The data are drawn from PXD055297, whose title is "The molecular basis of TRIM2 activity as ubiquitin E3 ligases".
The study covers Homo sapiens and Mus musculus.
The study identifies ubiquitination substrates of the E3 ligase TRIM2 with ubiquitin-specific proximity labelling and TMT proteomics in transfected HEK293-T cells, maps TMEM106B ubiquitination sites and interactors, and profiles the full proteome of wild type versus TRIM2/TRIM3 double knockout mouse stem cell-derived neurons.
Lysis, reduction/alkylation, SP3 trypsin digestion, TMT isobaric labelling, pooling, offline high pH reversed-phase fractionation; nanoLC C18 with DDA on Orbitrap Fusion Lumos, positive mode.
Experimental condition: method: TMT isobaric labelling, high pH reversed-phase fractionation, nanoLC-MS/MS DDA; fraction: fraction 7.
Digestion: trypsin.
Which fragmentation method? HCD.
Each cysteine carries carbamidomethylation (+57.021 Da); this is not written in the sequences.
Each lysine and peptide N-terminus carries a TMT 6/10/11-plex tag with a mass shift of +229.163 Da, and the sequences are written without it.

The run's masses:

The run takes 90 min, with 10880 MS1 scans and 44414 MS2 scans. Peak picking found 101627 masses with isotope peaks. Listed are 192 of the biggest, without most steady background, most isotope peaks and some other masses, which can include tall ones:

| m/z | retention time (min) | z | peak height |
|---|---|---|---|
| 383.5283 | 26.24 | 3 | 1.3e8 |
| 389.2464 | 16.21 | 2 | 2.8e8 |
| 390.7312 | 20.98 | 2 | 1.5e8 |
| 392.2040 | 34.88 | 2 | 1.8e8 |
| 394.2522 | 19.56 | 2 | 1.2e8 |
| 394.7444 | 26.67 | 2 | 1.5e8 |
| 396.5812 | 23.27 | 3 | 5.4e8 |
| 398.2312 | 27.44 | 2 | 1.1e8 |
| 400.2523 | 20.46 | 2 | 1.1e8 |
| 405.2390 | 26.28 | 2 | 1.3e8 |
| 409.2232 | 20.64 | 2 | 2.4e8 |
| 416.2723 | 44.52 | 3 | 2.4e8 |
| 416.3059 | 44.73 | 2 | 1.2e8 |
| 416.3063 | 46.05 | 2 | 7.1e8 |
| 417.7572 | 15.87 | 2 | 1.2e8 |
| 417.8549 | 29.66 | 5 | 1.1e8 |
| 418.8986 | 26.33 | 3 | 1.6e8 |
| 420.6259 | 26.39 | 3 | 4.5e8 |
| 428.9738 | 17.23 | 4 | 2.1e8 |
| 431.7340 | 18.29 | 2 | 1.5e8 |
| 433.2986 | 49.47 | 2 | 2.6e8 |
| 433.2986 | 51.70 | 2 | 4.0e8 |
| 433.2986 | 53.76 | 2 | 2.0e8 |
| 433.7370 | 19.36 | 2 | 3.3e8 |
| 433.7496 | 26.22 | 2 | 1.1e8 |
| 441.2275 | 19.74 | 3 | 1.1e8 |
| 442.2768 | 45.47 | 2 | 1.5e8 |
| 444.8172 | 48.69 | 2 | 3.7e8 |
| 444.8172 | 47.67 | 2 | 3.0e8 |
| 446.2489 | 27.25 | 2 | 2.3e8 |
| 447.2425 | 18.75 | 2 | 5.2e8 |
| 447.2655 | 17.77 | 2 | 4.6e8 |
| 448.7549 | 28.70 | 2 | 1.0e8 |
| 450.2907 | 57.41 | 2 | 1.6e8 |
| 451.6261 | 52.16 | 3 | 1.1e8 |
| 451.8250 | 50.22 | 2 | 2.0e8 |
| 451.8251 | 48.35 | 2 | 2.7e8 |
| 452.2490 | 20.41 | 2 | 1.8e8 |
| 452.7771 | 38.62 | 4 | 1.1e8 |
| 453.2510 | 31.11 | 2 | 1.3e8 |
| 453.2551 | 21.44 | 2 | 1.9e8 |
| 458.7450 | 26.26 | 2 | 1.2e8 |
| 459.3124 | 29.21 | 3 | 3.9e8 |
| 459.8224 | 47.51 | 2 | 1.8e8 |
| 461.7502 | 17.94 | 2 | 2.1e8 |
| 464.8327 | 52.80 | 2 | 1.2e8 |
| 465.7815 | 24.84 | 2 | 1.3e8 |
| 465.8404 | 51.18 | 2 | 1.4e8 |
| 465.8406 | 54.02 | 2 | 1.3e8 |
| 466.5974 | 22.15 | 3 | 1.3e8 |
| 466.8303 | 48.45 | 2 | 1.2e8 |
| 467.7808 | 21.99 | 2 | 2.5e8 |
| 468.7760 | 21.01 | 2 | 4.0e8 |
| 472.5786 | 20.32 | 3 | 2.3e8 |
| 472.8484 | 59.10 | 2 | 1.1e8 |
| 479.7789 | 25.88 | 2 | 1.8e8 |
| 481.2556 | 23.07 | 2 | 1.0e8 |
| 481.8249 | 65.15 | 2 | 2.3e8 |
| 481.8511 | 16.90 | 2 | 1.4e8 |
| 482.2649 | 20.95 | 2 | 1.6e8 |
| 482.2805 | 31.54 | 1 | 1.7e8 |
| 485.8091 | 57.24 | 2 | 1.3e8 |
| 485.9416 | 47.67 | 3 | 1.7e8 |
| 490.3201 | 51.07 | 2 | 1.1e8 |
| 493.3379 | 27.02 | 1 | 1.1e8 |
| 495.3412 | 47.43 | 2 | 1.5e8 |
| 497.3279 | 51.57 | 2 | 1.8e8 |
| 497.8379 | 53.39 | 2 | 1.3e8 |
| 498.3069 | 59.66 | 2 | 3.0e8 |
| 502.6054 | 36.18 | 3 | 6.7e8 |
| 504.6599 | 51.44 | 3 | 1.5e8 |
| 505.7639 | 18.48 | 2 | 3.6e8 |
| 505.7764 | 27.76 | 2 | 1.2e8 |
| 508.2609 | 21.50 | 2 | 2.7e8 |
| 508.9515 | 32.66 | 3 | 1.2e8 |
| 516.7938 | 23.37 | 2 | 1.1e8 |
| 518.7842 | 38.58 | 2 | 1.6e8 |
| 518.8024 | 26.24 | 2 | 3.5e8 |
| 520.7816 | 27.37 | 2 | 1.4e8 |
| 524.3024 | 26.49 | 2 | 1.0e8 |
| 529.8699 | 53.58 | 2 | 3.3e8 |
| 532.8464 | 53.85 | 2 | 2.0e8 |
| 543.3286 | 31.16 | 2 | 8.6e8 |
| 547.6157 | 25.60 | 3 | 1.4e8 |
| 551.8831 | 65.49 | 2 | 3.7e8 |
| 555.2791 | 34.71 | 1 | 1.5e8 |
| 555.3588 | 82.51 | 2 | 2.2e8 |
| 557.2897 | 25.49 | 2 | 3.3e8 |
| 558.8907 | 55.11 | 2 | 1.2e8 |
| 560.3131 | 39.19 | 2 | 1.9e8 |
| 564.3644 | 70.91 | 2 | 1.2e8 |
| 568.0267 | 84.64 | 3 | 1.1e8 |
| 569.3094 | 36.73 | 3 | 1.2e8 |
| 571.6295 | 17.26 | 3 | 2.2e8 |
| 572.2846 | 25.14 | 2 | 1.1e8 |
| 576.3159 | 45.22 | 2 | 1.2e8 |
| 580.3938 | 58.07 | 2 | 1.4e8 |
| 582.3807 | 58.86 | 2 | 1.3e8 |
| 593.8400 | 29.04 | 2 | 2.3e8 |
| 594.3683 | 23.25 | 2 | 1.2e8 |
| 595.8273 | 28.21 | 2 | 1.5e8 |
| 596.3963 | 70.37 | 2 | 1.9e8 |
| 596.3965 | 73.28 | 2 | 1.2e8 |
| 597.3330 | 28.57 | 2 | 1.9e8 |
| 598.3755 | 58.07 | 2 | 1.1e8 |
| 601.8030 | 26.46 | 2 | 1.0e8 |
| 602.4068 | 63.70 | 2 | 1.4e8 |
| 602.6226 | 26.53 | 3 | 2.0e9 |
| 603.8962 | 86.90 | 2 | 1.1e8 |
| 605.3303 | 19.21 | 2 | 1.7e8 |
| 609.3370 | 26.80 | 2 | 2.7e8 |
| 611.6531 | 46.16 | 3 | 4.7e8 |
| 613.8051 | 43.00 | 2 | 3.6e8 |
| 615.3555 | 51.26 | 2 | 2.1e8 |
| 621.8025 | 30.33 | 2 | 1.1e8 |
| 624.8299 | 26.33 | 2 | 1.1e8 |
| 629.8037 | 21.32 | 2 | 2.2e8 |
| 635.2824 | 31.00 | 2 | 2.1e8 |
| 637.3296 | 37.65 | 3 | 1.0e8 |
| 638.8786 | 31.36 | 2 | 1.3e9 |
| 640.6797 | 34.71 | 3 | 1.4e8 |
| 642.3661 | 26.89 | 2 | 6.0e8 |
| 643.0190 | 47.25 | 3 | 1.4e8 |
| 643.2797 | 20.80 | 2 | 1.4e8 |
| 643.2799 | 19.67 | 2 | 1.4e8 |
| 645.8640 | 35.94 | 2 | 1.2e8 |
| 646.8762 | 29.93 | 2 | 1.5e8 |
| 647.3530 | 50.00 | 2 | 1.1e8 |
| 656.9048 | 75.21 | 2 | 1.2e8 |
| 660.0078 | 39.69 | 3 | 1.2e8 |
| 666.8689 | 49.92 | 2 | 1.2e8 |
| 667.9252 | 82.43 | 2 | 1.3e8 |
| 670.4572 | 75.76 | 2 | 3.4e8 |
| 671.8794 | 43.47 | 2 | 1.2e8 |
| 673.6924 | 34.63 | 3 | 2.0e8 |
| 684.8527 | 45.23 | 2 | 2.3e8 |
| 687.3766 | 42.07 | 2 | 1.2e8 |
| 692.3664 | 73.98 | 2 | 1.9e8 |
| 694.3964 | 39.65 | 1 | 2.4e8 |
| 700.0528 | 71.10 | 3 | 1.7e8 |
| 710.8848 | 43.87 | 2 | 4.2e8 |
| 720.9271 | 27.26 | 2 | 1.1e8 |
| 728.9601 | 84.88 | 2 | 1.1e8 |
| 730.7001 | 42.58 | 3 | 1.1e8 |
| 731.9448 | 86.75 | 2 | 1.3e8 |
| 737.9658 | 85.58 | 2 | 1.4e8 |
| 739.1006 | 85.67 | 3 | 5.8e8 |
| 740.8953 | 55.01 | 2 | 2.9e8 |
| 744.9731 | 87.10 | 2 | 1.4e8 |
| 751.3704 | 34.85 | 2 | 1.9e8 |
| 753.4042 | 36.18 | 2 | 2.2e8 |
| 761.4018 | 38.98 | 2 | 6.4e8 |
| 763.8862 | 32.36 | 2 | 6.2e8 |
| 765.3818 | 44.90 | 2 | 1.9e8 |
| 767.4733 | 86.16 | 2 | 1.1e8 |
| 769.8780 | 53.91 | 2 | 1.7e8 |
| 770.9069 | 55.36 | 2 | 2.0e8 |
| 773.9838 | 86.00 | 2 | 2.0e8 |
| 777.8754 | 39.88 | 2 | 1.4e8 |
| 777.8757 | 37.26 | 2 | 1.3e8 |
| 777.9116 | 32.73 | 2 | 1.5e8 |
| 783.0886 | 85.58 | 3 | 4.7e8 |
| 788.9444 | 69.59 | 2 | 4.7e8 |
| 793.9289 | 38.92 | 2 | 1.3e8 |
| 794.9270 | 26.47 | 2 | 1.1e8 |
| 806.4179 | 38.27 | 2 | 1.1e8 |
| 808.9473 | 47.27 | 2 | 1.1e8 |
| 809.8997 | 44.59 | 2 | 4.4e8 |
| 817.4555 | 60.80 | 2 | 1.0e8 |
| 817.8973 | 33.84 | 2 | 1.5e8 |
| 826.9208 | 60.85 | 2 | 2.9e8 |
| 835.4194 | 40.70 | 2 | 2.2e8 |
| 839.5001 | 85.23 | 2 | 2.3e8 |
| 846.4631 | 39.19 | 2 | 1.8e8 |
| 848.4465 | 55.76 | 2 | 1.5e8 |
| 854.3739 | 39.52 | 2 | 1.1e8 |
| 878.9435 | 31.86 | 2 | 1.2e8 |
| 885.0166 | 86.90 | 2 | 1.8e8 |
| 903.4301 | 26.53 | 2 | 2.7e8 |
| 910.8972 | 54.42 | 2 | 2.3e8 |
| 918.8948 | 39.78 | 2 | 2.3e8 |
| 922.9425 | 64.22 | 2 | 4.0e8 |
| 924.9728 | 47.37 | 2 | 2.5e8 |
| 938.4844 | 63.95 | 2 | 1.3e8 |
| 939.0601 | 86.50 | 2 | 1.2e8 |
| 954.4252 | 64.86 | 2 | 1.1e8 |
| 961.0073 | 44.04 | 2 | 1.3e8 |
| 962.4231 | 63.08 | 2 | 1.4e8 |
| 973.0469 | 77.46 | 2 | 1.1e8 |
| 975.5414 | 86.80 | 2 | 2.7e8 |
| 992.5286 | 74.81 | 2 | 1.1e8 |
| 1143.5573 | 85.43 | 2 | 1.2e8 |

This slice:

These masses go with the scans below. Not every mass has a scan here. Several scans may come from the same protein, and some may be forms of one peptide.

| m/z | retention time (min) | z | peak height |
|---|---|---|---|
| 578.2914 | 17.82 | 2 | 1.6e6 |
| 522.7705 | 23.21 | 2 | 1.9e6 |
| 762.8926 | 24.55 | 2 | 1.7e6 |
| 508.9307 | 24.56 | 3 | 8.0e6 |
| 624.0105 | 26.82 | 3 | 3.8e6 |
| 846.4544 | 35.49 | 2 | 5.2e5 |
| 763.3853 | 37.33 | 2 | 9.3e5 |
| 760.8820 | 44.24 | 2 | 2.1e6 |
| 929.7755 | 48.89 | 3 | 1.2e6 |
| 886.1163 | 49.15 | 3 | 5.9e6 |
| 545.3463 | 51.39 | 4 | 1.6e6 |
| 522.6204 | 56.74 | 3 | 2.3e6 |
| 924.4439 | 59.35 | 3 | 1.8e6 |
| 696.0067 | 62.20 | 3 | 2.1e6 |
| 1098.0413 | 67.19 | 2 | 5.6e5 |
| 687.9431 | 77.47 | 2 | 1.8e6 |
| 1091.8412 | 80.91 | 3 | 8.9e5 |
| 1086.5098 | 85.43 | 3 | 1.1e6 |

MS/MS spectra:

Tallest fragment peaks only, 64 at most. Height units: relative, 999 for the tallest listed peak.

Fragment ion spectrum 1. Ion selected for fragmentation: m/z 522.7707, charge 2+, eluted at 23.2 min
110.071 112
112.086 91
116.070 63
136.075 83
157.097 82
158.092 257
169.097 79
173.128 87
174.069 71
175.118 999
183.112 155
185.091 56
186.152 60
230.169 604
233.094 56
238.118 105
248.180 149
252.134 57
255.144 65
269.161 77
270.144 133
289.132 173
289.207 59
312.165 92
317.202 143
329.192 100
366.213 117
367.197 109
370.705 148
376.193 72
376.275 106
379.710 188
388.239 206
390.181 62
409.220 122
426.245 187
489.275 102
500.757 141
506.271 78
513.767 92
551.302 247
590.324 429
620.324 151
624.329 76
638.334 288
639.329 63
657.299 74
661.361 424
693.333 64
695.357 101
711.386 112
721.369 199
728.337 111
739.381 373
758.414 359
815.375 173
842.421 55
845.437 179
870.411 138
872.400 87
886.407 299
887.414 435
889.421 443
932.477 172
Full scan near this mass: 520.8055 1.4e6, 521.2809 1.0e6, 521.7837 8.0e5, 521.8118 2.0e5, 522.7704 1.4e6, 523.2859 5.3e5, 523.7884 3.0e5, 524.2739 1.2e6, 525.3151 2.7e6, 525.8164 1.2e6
Explained peaks:
175.118,y1
657.299,y5
728.337,y6
317.202,b1
388.239,b2
551.302,b3
638.334,b4
739.381,b5
158.092,y1-NH3
289.132,y2-NH3
390.181,y3-NH3
620.324,b4-H2O
721.369,b5-H2O
289.207,a1
711.386,a5
513.767,parent-H2O^2
112.086,imm R-NH3
136.075,imm Y
230.169,intact tag
Assignment: SAYSTMR (0.99)

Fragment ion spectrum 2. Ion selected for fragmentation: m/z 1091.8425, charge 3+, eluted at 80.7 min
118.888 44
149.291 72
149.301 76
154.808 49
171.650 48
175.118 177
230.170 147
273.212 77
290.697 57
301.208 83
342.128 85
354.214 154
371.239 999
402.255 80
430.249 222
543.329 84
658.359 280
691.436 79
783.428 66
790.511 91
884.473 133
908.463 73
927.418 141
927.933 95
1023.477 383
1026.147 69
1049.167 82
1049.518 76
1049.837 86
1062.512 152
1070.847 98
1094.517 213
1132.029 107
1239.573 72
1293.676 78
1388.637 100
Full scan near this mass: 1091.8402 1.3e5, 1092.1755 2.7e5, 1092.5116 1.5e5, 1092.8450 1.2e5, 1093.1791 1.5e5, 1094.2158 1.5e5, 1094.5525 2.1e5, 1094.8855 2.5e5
Explained peaks:
175.118,y1
371.239,y3
301.208,b1
430.249,b2
543.329,b3
658.359,b4
908.463,b6
1023.477,b7
1094.517,b8
927.418,b14^2
354.214,y3-NH3
783.428,y7-CH4SO
273.212,a1
402.255,a2
342.128,PDE internal
230.170,intact tag
Assignment: AEIDYSDAPDEFRDPLM[Oxidation]DTLM[Oxidation]TDPVR (0.90)

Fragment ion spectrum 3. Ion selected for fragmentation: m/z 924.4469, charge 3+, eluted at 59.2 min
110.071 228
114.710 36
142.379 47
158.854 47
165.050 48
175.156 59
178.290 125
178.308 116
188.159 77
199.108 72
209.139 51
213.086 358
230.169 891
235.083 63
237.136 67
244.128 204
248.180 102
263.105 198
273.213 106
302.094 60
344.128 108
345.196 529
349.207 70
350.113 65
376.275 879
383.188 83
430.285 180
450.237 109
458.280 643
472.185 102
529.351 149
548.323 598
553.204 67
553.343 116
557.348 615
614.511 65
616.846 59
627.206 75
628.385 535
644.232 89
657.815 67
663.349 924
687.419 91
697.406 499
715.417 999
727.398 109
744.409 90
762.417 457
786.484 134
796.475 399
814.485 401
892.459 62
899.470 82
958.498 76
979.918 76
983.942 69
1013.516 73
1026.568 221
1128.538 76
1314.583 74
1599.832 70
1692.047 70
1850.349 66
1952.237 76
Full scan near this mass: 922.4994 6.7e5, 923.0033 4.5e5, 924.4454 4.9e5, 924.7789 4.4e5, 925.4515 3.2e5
Explained peaks:
376.275,y1
548.323,y3
663.349,y4
762.417,y5
899.470,y6
450.237,y6^2
1013.516,y7
1128.538,y8
345.196,b1
458.280,b2
557.348,b3
628.385,b4
715.417,b5
814.485,b6
1026.568,b8
744.409,y5-H2O
697.406,b5-H2O
796.475,b6-H2O
430.285,a2
529.351,a3
687.419,a5
209.139,HV-CO internal
213.086,PD internal
237.136,HV internal
344.128,PDM internal
472.185,PDMQ internal
644.232,PDMQGD internal
110.071,imm H
230.169,intact tag
Assignment: DLVASVPDMQGDGEDNHVDGDK (0.99)

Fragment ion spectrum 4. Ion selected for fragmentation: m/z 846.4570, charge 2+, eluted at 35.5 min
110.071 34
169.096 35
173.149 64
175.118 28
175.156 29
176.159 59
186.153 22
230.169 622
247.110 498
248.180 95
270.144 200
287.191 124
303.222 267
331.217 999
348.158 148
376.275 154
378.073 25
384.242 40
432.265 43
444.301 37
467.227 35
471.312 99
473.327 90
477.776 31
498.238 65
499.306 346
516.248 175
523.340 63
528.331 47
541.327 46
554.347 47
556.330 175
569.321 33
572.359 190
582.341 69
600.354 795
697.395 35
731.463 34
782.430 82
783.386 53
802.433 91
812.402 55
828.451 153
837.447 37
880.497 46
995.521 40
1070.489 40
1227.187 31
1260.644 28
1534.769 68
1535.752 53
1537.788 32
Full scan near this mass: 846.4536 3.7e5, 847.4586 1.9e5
Explained peaks:
376.275,y1
523.340,y2
880.497,y5
995.521,y6
1260.644,y8
331.217,b1
432.265,b2
569.321,b3
812.402,b5
1070.489,b7
303.222,a1
541.327,a3
837.447,parent-H2O^2
110.071,imm H
230.169,intact tag
Assignment: TTHQDEEVFK (0.99)

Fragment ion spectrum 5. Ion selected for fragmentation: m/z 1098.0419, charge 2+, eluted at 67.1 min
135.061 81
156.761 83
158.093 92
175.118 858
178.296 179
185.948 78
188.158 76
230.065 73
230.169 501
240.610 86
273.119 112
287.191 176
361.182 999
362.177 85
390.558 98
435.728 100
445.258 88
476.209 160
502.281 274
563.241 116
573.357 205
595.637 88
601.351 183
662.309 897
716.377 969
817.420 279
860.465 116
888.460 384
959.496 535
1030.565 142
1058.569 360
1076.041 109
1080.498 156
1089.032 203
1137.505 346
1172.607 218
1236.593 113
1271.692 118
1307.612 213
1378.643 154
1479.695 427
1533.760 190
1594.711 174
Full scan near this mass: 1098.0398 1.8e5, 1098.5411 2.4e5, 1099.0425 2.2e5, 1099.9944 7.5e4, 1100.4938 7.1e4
Explained peaks:
175.118,y1
361.182,y3
476.209,y4
563.241,y5
662.309,y6
1080.498,y10
1137.505,y11
1236.593,y12
1307.612,y13
1378.643,y14
1479.695,y15
1594.711,y16
287.191,b1
445.258,b3
502.281,b4
601.351,b5
716.377,b6
817.420,b7
888.460,b8
959.496,b9
1058.569,b10
1172.607,b12
1271.692,b13
1533.760,b15
158.093,y1-NH3
273.119,y2-NH3
573.357,a5
860.465,a8
1030.565,a10
1089.032,parent-H2O^2
230.169,intact tag
Assignment: GTGGVDTAAVGGVFDVSN[Deamidated]ADR (0.99)

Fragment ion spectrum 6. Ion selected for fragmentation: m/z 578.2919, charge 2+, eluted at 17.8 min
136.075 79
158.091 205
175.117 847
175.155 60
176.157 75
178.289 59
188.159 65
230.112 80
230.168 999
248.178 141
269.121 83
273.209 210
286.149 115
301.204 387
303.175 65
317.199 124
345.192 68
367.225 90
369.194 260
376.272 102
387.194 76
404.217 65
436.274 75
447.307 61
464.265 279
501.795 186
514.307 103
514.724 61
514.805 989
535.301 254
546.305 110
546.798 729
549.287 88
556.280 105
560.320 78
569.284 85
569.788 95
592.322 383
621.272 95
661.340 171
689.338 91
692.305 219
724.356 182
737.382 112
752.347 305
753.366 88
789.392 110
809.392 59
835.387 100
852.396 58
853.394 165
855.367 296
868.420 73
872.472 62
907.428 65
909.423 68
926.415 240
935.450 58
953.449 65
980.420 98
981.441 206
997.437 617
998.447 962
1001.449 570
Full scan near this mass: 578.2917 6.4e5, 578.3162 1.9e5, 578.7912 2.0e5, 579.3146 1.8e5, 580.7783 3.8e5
Explained peaks:
175.117,y1
303.175,y2
404.217,y3
621.272,y5
692.305,y6
855.367,y7
301.204,b1
464.265,b2
535.301,b3
592.322,b4
752.347,b5
853.394,b6
981.441,b7
158.091,y1-NH3
286.149,y2-NH3
387.194,y3-NH3
835.387,b6-H2O
273.209,a1
436.274,a2
724.356,a5
569.284,parent-H2O^2
136.075,imm Y
230.168,intact tag
569.788,parent-H2O^2 13C
Assignment: AYAGCTQR (0.99)

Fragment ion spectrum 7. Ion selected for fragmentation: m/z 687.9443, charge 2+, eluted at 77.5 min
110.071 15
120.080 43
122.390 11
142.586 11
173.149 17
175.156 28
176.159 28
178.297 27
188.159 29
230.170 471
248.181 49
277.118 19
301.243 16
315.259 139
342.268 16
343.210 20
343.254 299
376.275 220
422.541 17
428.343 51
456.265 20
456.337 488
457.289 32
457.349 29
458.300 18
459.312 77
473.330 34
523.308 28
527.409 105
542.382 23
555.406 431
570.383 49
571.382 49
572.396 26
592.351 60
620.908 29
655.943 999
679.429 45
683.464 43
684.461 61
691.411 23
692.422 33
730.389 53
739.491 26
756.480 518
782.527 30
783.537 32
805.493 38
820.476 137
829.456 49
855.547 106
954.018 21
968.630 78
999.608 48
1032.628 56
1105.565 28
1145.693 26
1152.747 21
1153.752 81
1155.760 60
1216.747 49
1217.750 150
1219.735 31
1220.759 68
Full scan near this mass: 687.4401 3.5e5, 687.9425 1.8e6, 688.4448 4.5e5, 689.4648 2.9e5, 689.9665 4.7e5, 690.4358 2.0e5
Explained peaks:
376.275,y1
523.308,y2
820.476,y5
1032.628,y7
343.254,b1
456.337,b2
555.406,b3
739.491,b5
999.608,b7
459.312,y2-CH4SO
572.396,y3-CH4SO
756.480,y5-CH4SO
855.547,y6-CH4SO
968.630,y7-CH4SO
315.259,a1
428.343,a2
527.409,a3
655.943,parent-CH4SO^2
679.429,parent-NH3^2
230.170,intact tag
Assignment: LLVPSLM[Oxidation]K (0.98)

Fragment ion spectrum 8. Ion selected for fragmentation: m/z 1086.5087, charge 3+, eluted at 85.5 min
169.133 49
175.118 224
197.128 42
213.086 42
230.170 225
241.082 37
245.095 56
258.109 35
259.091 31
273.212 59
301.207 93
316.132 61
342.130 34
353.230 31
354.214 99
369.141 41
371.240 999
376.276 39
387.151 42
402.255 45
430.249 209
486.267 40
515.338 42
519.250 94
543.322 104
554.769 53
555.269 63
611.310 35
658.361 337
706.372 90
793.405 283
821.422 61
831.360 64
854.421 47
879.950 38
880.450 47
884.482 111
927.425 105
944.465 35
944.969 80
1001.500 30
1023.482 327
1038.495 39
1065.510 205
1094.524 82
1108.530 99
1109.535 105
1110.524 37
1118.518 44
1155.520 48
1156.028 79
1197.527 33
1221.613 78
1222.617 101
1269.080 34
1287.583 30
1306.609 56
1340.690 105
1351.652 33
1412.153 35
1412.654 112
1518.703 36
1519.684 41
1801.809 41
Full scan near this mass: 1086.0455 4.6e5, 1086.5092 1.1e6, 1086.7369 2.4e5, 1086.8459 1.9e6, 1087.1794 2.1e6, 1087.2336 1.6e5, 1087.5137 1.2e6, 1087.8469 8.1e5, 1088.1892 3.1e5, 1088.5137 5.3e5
Against scan 2, this peptide measures about 16.00 Da lighter. Recurring here: that scan's b1, b2, b4, b7, b8, b14^2, y1 and y3.
Explained peaks:
175.118,y1
371.240,y3
486.267,y4
301.207,b1
430.249,b2
658.361,b4
821.422,b5
1023.482,b7
1094.524,b8
1306.609,b10
927.425,b14^2
1155.520,b18^2
353.230,y3-H2O
354.214,y3-NH3
884.482,y8-CH4SO
1340.690,y12-CH4SO
1197.527,b19-NH3^2
273.212,a1
402.255,a2
515.338,a3
169.133,PV-CO internal
197.128,PV internal
213.086,PD internal
342.130,PDE internal
230.170,intact tag
1156.028,b18^2 13C
Assignment: AEIDYSDAPDEFRDPLMDTLM[Oxidation]TDPVR (0.80); or AEIDYSDAPDEFRDPLM[Oxidation]DTLMTDPVR (0.15)

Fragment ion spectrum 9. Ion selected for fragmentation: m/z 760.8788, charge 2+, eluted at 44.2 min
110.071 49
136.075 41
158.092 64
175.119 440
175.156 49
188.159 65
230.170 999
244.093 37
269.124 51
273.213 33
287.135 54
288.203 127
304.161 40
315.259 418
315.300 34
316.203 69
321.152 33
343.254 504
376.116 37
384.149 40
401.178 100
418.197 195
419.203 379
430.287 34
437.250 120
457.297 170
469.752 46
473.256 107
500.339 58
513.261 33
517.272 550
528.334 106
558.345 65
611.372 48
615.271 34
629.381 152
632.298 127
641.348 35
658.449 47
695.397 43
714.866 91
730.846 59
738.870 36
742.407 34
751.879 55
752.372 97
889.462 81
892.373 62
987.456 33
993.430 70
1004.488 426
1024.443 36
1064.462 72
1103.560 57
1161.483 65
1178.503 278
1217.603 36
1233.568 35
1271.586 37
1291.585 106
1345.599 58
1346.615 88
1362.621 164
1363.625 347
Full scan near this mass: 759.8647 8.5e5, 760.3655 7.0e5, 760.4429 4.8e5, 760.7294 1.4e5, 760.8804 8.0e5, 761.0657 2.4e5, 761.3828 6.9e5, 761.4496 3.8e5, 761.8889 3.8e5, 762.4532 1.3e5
Explained peaks:
175.119,y1
304.161,y2
517.272,y4
632.298,y5
892.373,y7
993.430,y8
1064.462,y9
1178.503,y10
343.254,b1
457.297,b2
528.334,b3
629.381,b4
889.462,b6
1004.488,b7
1103.560,b8
1217.603,b9
158.092,y1-NH3
287.135,y2-NH3
401.178,y3-NH3
615.271,y5-NH3
1161.483,y10-NH3
611.372,b4-H2O
742.407,b5-H2O
987.456,b7-NH3
315.259,a1
500.339,a3
751.879,parent-H2O^2
752.372,parent-NH3^2
244.093,NE internal
376.116,MED internal
230.170,intact tag
Assignment: INATMEDVNER (0.99)

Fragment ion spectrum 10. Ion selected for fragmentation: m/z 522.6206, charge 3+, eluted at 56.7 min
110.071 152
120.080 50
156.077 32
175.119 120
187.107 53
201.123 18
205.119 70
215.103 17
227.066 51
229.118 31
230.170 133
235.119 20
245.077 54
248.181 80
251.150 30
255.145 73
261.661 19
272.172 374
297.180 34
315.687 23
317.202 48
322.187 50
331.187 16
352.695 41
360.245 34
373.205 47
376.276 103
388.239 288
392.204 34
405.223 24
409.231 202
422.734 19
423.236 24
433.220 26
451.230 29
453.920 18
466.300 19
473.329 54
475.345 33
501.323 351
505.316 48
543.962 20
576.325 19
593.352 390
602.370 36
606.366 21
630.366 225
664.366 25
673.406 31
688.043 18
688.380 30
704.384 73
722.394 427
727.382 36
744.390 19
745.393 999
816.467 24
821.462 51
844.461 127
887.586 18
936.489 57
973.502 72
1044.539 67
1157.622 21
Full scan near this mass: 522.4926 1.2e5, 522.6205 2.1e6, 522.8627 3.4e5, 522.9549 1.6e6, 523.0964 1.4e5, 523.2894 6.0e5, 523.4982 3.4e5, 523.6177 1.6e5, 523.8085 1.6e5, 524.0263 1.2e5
Explained peaks:
175.119,y1
272.172,y2
409.231,y3
205.119,y3^2
261.661,y4^2
593.352,y5
297.180,y5^2
722.394,y6
821.462,y7
936.489,y8
317.202,b1
388.239,b2
501.323,b3
630.366,b4
745.393,b5
844.461,b6
973.502,b7
1044.539,b8
1157.622,b9
255.145,y2-NH3
392.204,y3-NH3
576.325,y5-NH3
704.384,y6-H2O
352.695,y6-H2O^2
727.382,b5-H2O
360.245,a2
473.329,a3
602.370,a4
816.467,a6
187.107,DV-CO internal
201.123,VE-CO internal
215.103,DV internal
227.066,ED-H2O internal
229.118,VE internal
235.119,HP internal
245.077,ED internal
251.150,LH internal
322.187,ALH internal
451.230,EALH internal
110.071,imm H
230.170,intact tag
Assignment: SALEDVEALHPR (0.99)

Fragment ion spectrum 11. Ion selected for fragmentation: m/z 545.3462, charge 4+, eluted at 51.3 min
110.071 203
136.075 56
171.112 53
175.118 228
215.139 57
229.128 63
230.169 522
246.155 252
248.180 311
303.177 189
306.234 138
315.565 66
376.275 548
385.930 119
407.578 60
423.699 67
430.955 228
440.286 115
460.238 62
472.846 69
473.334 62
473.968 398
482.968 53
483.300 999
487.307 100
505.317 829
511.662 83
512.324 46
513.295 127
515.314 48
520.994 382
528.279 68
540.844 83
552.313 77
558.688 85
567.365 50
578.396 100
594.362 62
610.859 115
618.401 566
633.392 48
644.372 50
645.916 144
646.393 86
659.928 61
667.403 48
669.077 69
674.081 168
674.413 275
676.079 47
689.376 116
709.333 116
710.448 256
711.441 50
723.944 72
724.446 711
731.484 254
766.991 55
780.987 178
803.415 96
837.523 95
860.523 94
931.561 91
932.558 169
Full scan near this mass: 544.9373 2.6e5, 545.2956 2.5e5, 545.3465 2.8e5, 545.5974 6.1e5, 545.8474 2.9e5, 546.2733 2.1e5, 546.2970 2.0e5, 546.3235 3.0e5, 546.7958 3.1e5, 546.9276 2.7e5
Explained peaks:
376.275,y1
505.317,y2
618.401,y3
731.484,y4
860.523,y5
472.846,b2^2
315.565,b2^3
578.396,b4^2
385.930,b4^3
659.928,b5^2
440.286,b5^3
724.446,b6^2
483.300,b6^3
780.987,b7^2
520.994,b7^3
837.523,b8^2
558.688,b8^3
487.307,y2-H2O
540.844,parent-H2O^4
136.075,imm Y
230.169,intact tag
Assignment: KKPNYELLEK (0.99)

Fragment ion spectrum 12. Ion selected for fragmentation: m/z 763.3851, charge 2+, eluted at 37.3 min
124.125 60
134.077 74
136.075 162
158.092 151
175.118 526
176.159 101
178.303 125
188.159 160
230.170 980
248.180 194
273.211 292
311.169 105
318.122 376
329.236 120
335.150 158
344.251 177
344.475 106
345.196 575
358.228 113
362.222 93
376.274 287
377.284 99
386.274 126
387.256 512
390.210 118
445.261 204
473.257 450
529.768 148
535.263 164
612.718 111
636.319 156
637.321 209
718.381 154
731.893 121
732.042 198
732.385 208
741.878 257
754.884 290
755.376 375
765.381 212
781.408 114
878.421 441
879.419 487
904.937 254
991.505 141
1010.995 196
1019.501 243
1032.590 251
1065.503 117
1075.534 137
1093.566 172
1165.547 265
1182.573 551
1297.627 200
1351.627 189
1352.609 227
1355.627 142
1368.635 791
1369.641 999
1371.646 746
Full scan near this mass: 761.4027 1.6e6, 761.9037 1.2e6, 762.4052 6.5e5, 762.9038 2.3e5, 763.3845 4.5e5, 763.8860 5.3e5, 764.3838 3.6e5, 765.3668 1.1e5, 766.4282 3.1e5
Explained peaks:
175.118,y1
335.150,y2
535.263,y4
345.196,b1
473.257,b2
636.319,b3
878.421,b5
991.505,b6
158.092,y1-NH3
318.122,y2-NH3
1075.534,b7-NH3
445.261,a2
136.075,imm Y
230.170,intact tag
879.419,b5 13C
Assignment: DQYQNITVCR (0.99)

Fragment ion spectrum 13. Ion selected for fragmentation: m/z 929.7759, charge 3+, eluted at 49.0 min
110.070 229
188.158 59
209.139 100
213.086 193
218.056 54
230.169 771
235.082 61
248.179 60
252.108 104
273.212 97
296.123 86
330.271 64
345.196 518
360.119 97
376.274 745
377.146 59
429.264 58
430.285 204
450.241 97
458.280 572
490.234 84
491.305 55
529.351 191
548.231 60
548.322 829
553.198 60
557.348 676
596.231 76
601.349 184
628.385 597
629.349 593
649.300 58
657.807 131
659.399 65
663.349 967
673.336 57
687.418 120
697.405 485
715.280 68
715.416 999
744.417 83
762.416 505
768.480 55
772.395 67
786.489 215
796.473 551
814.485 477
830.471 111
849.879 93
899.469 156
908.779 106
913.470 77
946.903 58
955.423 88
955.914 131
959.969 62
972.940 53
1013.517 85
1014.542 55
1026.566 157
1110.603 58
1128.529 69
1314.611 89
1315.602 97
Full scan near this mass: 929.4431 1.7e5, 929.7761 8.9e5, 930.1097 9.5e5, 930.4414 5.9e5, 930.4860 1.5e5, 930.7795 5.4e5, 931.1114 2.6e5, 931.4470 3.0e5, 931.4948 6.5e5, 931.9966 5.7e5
Relative to scan 3, this peptide measures about 15.99 Da heavier. The peaks in common include scan 3's b8, y1, y3, y4, y5, y6, y6^2 and y7.
Explained peaks:
376.274,y1
491.305,y2
548.322,y3
663.349,y4
762.416,y5
899.469,y6
450.241,y6^2
1013.517,y7
1314.611,y10
657.807,y10^2
345.196,b1
458.280,b2
557.348,b3
628.385,b4
715.416,b5
814.485,b6
1026.566,b8
649.300,y10-NH3^2
697.405,b5-H2O
796.473,b6-H2O
430.285,a2
529.351,a3
687.418,a5
786.489,a6
213.086,PD internal
252.108,NH internal
360.119,PDM[Oxidation] internal
110.070,imm H
230.169,intact tag
Assignment: DLVASVPDM[Oxidation]QGDGEDNHVDGDK (0.99)

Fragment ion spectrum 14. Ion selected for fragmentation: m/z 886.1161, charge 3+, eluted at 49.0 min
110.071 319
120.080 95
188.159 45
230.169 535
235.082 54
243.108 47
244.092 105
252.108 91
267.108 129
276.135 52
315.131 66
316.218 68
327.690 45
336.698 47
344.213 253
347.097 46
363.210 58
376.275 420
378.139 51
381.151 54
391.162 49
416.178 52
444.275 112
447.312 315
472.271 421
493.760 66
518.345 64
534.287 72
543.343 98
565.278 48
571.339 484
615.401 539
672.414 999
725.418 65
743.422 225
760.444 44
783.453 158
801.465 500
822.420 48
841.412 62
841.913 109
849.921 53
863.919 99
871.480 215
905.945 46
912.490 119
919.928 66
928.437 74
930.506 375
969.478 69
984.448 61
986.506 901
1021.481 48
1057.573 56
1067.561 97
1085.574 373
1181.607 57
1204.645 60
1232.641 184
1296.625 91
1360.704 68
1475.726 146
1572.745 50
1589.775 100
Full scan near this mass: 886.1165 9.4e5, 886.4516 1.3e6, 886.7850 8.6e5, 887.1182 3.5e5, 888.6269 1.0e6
Explained peaks:
376.275,y1
447.312,y2
518.345,y3
615.401,y4
801.465,y6
930.506,y7
1067.561,y8
534.287,y8^2
1181.607,y9
1296.625,y10
344.213,b1
472.271,b2
571.339,b3
743.422,b5
871.480,b6
986.506,b7
1085.574,b8
1232.641,b9
1360.704,b10
1475.726,b11
1589.775,b12
863.919,b13^2
928.437,b14^2
1021.481,b16^2
783.453,y6-H2O
912.490,y7-H2O
725.418,b5-H2O
969.478,b7-NH3
1572.745,b12-NH3
919.928,b14-NH3^2
984.448,b15-NH3^2
316.218,a1
444.275,a2
543.343,a3
1204.645,a9
244.092,QD internal
252.108,NH internal
267.108,HE internal
276.135,FQ internal
315.131,AQD internal
381.151,NHE internal
391.162,FQD internal
416.178,TAQD internal
110.071,imm H
120.080,imm F
230.169,intact tag
Assignment: NQVTAQDVFQDNHEEGPAAK (0.99)

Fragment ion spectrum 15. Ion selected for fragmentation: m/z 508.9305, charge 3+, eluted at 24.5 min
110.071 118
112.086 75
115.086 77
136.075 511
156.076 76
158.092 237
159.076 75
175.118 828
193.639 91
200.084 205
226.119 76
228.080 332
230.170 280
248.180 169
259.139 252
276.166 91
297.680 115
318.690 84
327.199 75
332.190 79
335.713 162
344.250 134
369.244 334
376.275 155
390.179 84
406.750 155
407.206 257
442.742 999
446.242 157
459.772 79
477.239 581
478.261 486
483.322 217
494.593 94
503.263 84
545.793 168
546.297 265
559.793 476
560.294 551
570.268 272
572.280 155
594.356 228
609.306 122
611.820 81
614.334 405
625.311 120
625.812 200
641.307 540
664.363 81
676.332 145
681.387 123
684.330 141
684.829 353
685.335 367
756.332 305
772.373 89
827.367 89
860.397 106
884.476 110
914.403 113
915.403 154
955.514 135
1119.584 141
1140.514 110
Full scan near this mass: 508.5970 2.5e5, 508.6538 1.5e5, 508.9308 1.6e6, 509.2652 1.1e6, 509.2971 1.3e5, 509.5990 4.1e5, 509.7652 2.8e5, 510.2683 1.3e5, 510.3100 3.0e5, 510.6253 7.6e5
Explained peaks:
175.118,y1
276.166,y2
407.206,y3
570.268,y4
641.307,y5
756.332,y6
827.367,y7
914.403,y8
193.639,b1^2
483.322,b2
884.476,b6
442.742,b6^2
955.514,b7
478.261,b7^2
559.793,b8^2
625.311,b9^2
158.092,y1-NH3
259.139,y2-NH3
390.179,y3-NH3
594.356,b3-NH3
297.680,b3-NH3^2
681.387,b4-NH3
159.076,SA internal
226.119,PQ internal
112.086,imm R-NH3
136.075,imm Y
230.170,intact tag
560.294,b8^2 13C
Assignment: RPQSADAYMTR (0.99)

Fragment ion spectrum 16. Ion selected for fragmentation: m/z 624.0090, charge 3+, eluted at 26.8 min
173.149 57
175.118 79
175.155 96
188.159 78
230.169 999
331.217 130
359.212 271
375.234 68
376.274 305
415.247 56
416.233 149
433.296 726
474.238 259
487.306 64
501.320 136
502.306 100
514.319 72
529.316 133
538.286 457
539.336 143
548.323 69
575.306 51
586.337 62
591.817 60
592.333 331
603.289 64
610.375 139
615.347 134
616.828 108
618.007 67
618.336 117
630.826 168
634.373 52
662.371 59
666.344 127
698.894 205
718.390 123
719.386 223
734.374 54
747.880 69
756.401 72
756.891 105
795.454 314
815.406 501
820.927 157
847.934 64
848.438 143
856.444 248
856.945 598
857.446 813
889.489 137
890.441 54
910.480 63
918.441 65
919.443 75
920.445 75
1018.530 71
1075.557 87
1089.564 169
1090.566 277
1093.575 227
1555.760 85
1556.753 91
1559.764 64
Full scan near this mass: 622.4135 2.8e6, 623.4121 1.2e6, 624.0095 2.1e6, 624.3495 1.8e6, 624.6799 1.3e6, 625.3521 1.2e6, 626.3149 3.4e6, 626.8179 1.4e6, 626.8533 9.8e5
Explained peaks:
376.274,y1
539.336,y2
610.375,y3
795.454,y5
910.480,y6
634.373,y7^2
698.894,y8^2
756.401,y9^2
359.212,b1
474.238,b2
1075.557,b5
538.286,b5^2
630.826,b7^2
666.344,b8^2
747.880,b9^2
331.217,a1
618.007,parent-H2O^3
618.336,parent-NH3^3
230.169,intact tag
Assignment: EDEKDGQAYK (0.99)

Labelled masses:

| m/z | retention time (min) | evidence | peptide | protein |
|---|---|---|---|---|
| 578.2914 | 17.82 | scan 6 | AYAGCTQR | Rgmb |
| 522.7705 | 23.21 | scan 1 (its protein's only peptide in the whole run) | SAYSTMR | Cyp1b1 (rests on one peptide) |
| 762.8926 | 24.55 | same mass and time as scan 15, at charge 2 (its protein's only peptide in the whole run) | RPQSADAYMTR | Wdr47 (rests on one peptide) |
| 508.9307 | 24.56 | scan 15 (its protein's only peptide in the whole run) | RPQSADAYMTR | Wdr47 (rests on one peptide) |
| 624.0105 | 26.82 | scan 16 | EDEKDGQAYK | Pals2 |
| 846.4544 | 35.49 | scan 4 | TTHQDEEVFK | Ube4b |
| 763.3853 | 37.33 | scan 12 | DQYQNITVCR | Xrcc5 |
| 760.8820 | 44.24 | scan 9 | INATMEDVNER | Ube4b |
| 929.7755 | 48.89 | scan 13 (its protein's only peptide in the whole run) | DLVASVPDM[Oxidation]QGDGEDNHVDGDK | Drap1 (rests on one peptide) |
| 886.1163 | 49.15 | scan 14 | NQVTAQDVFQDNHEEGPAAK | Xrcc5 |
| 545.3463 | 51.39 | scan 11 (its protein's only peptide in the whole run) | KKPNYELLEK | Ccnl1 (rests on one peptide) |
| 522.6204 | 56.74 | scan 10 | SALEDVEALHPR | Rgmb |
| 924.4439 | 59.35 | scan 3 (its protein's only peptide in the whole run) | DLVASVPDMQGDGEDNHVDGDK | Drap1 (rests on one peptide) |
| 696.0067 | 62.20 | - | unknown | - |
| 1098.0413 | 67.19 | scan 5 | GTGGVDTAAVGGVFDVSN[Deamidated]ADR | Ckb |
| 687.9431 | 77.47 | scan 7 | LLVPSLM[Oxidation]K | Ube4b |
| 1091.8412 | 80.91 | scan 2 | AEIDYSDAPDEFRDPLM[Oxidation]DTLM[Oxidation]TDPVR | Ube4b |
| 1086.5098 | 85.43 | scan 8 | AEIDYSDAPDEFRDPLMDTLM[Oxidation]TDPVR (site uncertain) | Ube4b |

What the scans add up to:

- Scans 2, 4, 7, 8 and 9: 4 peptides of Ubiquitin conjugation factor E4 B (Ube4b, Q9ES00). These scans cover residues 379-388, 598-608, 836-843 and 1092-1117 of its 1173 residues.
- Scans 6 and 10: 2 peptides of Repulsive guidance molecule B (Rgmb, Q7TQ33). These scans cover residues 90-97 and 393-404 of its 436 residues.
- Scans 12 and 14: 2 peptides of X-ray repair cross-complementing protein 5 (Xrcc5, P27641). These scans cover residues 72-81 and 547-566 of its 732 residues.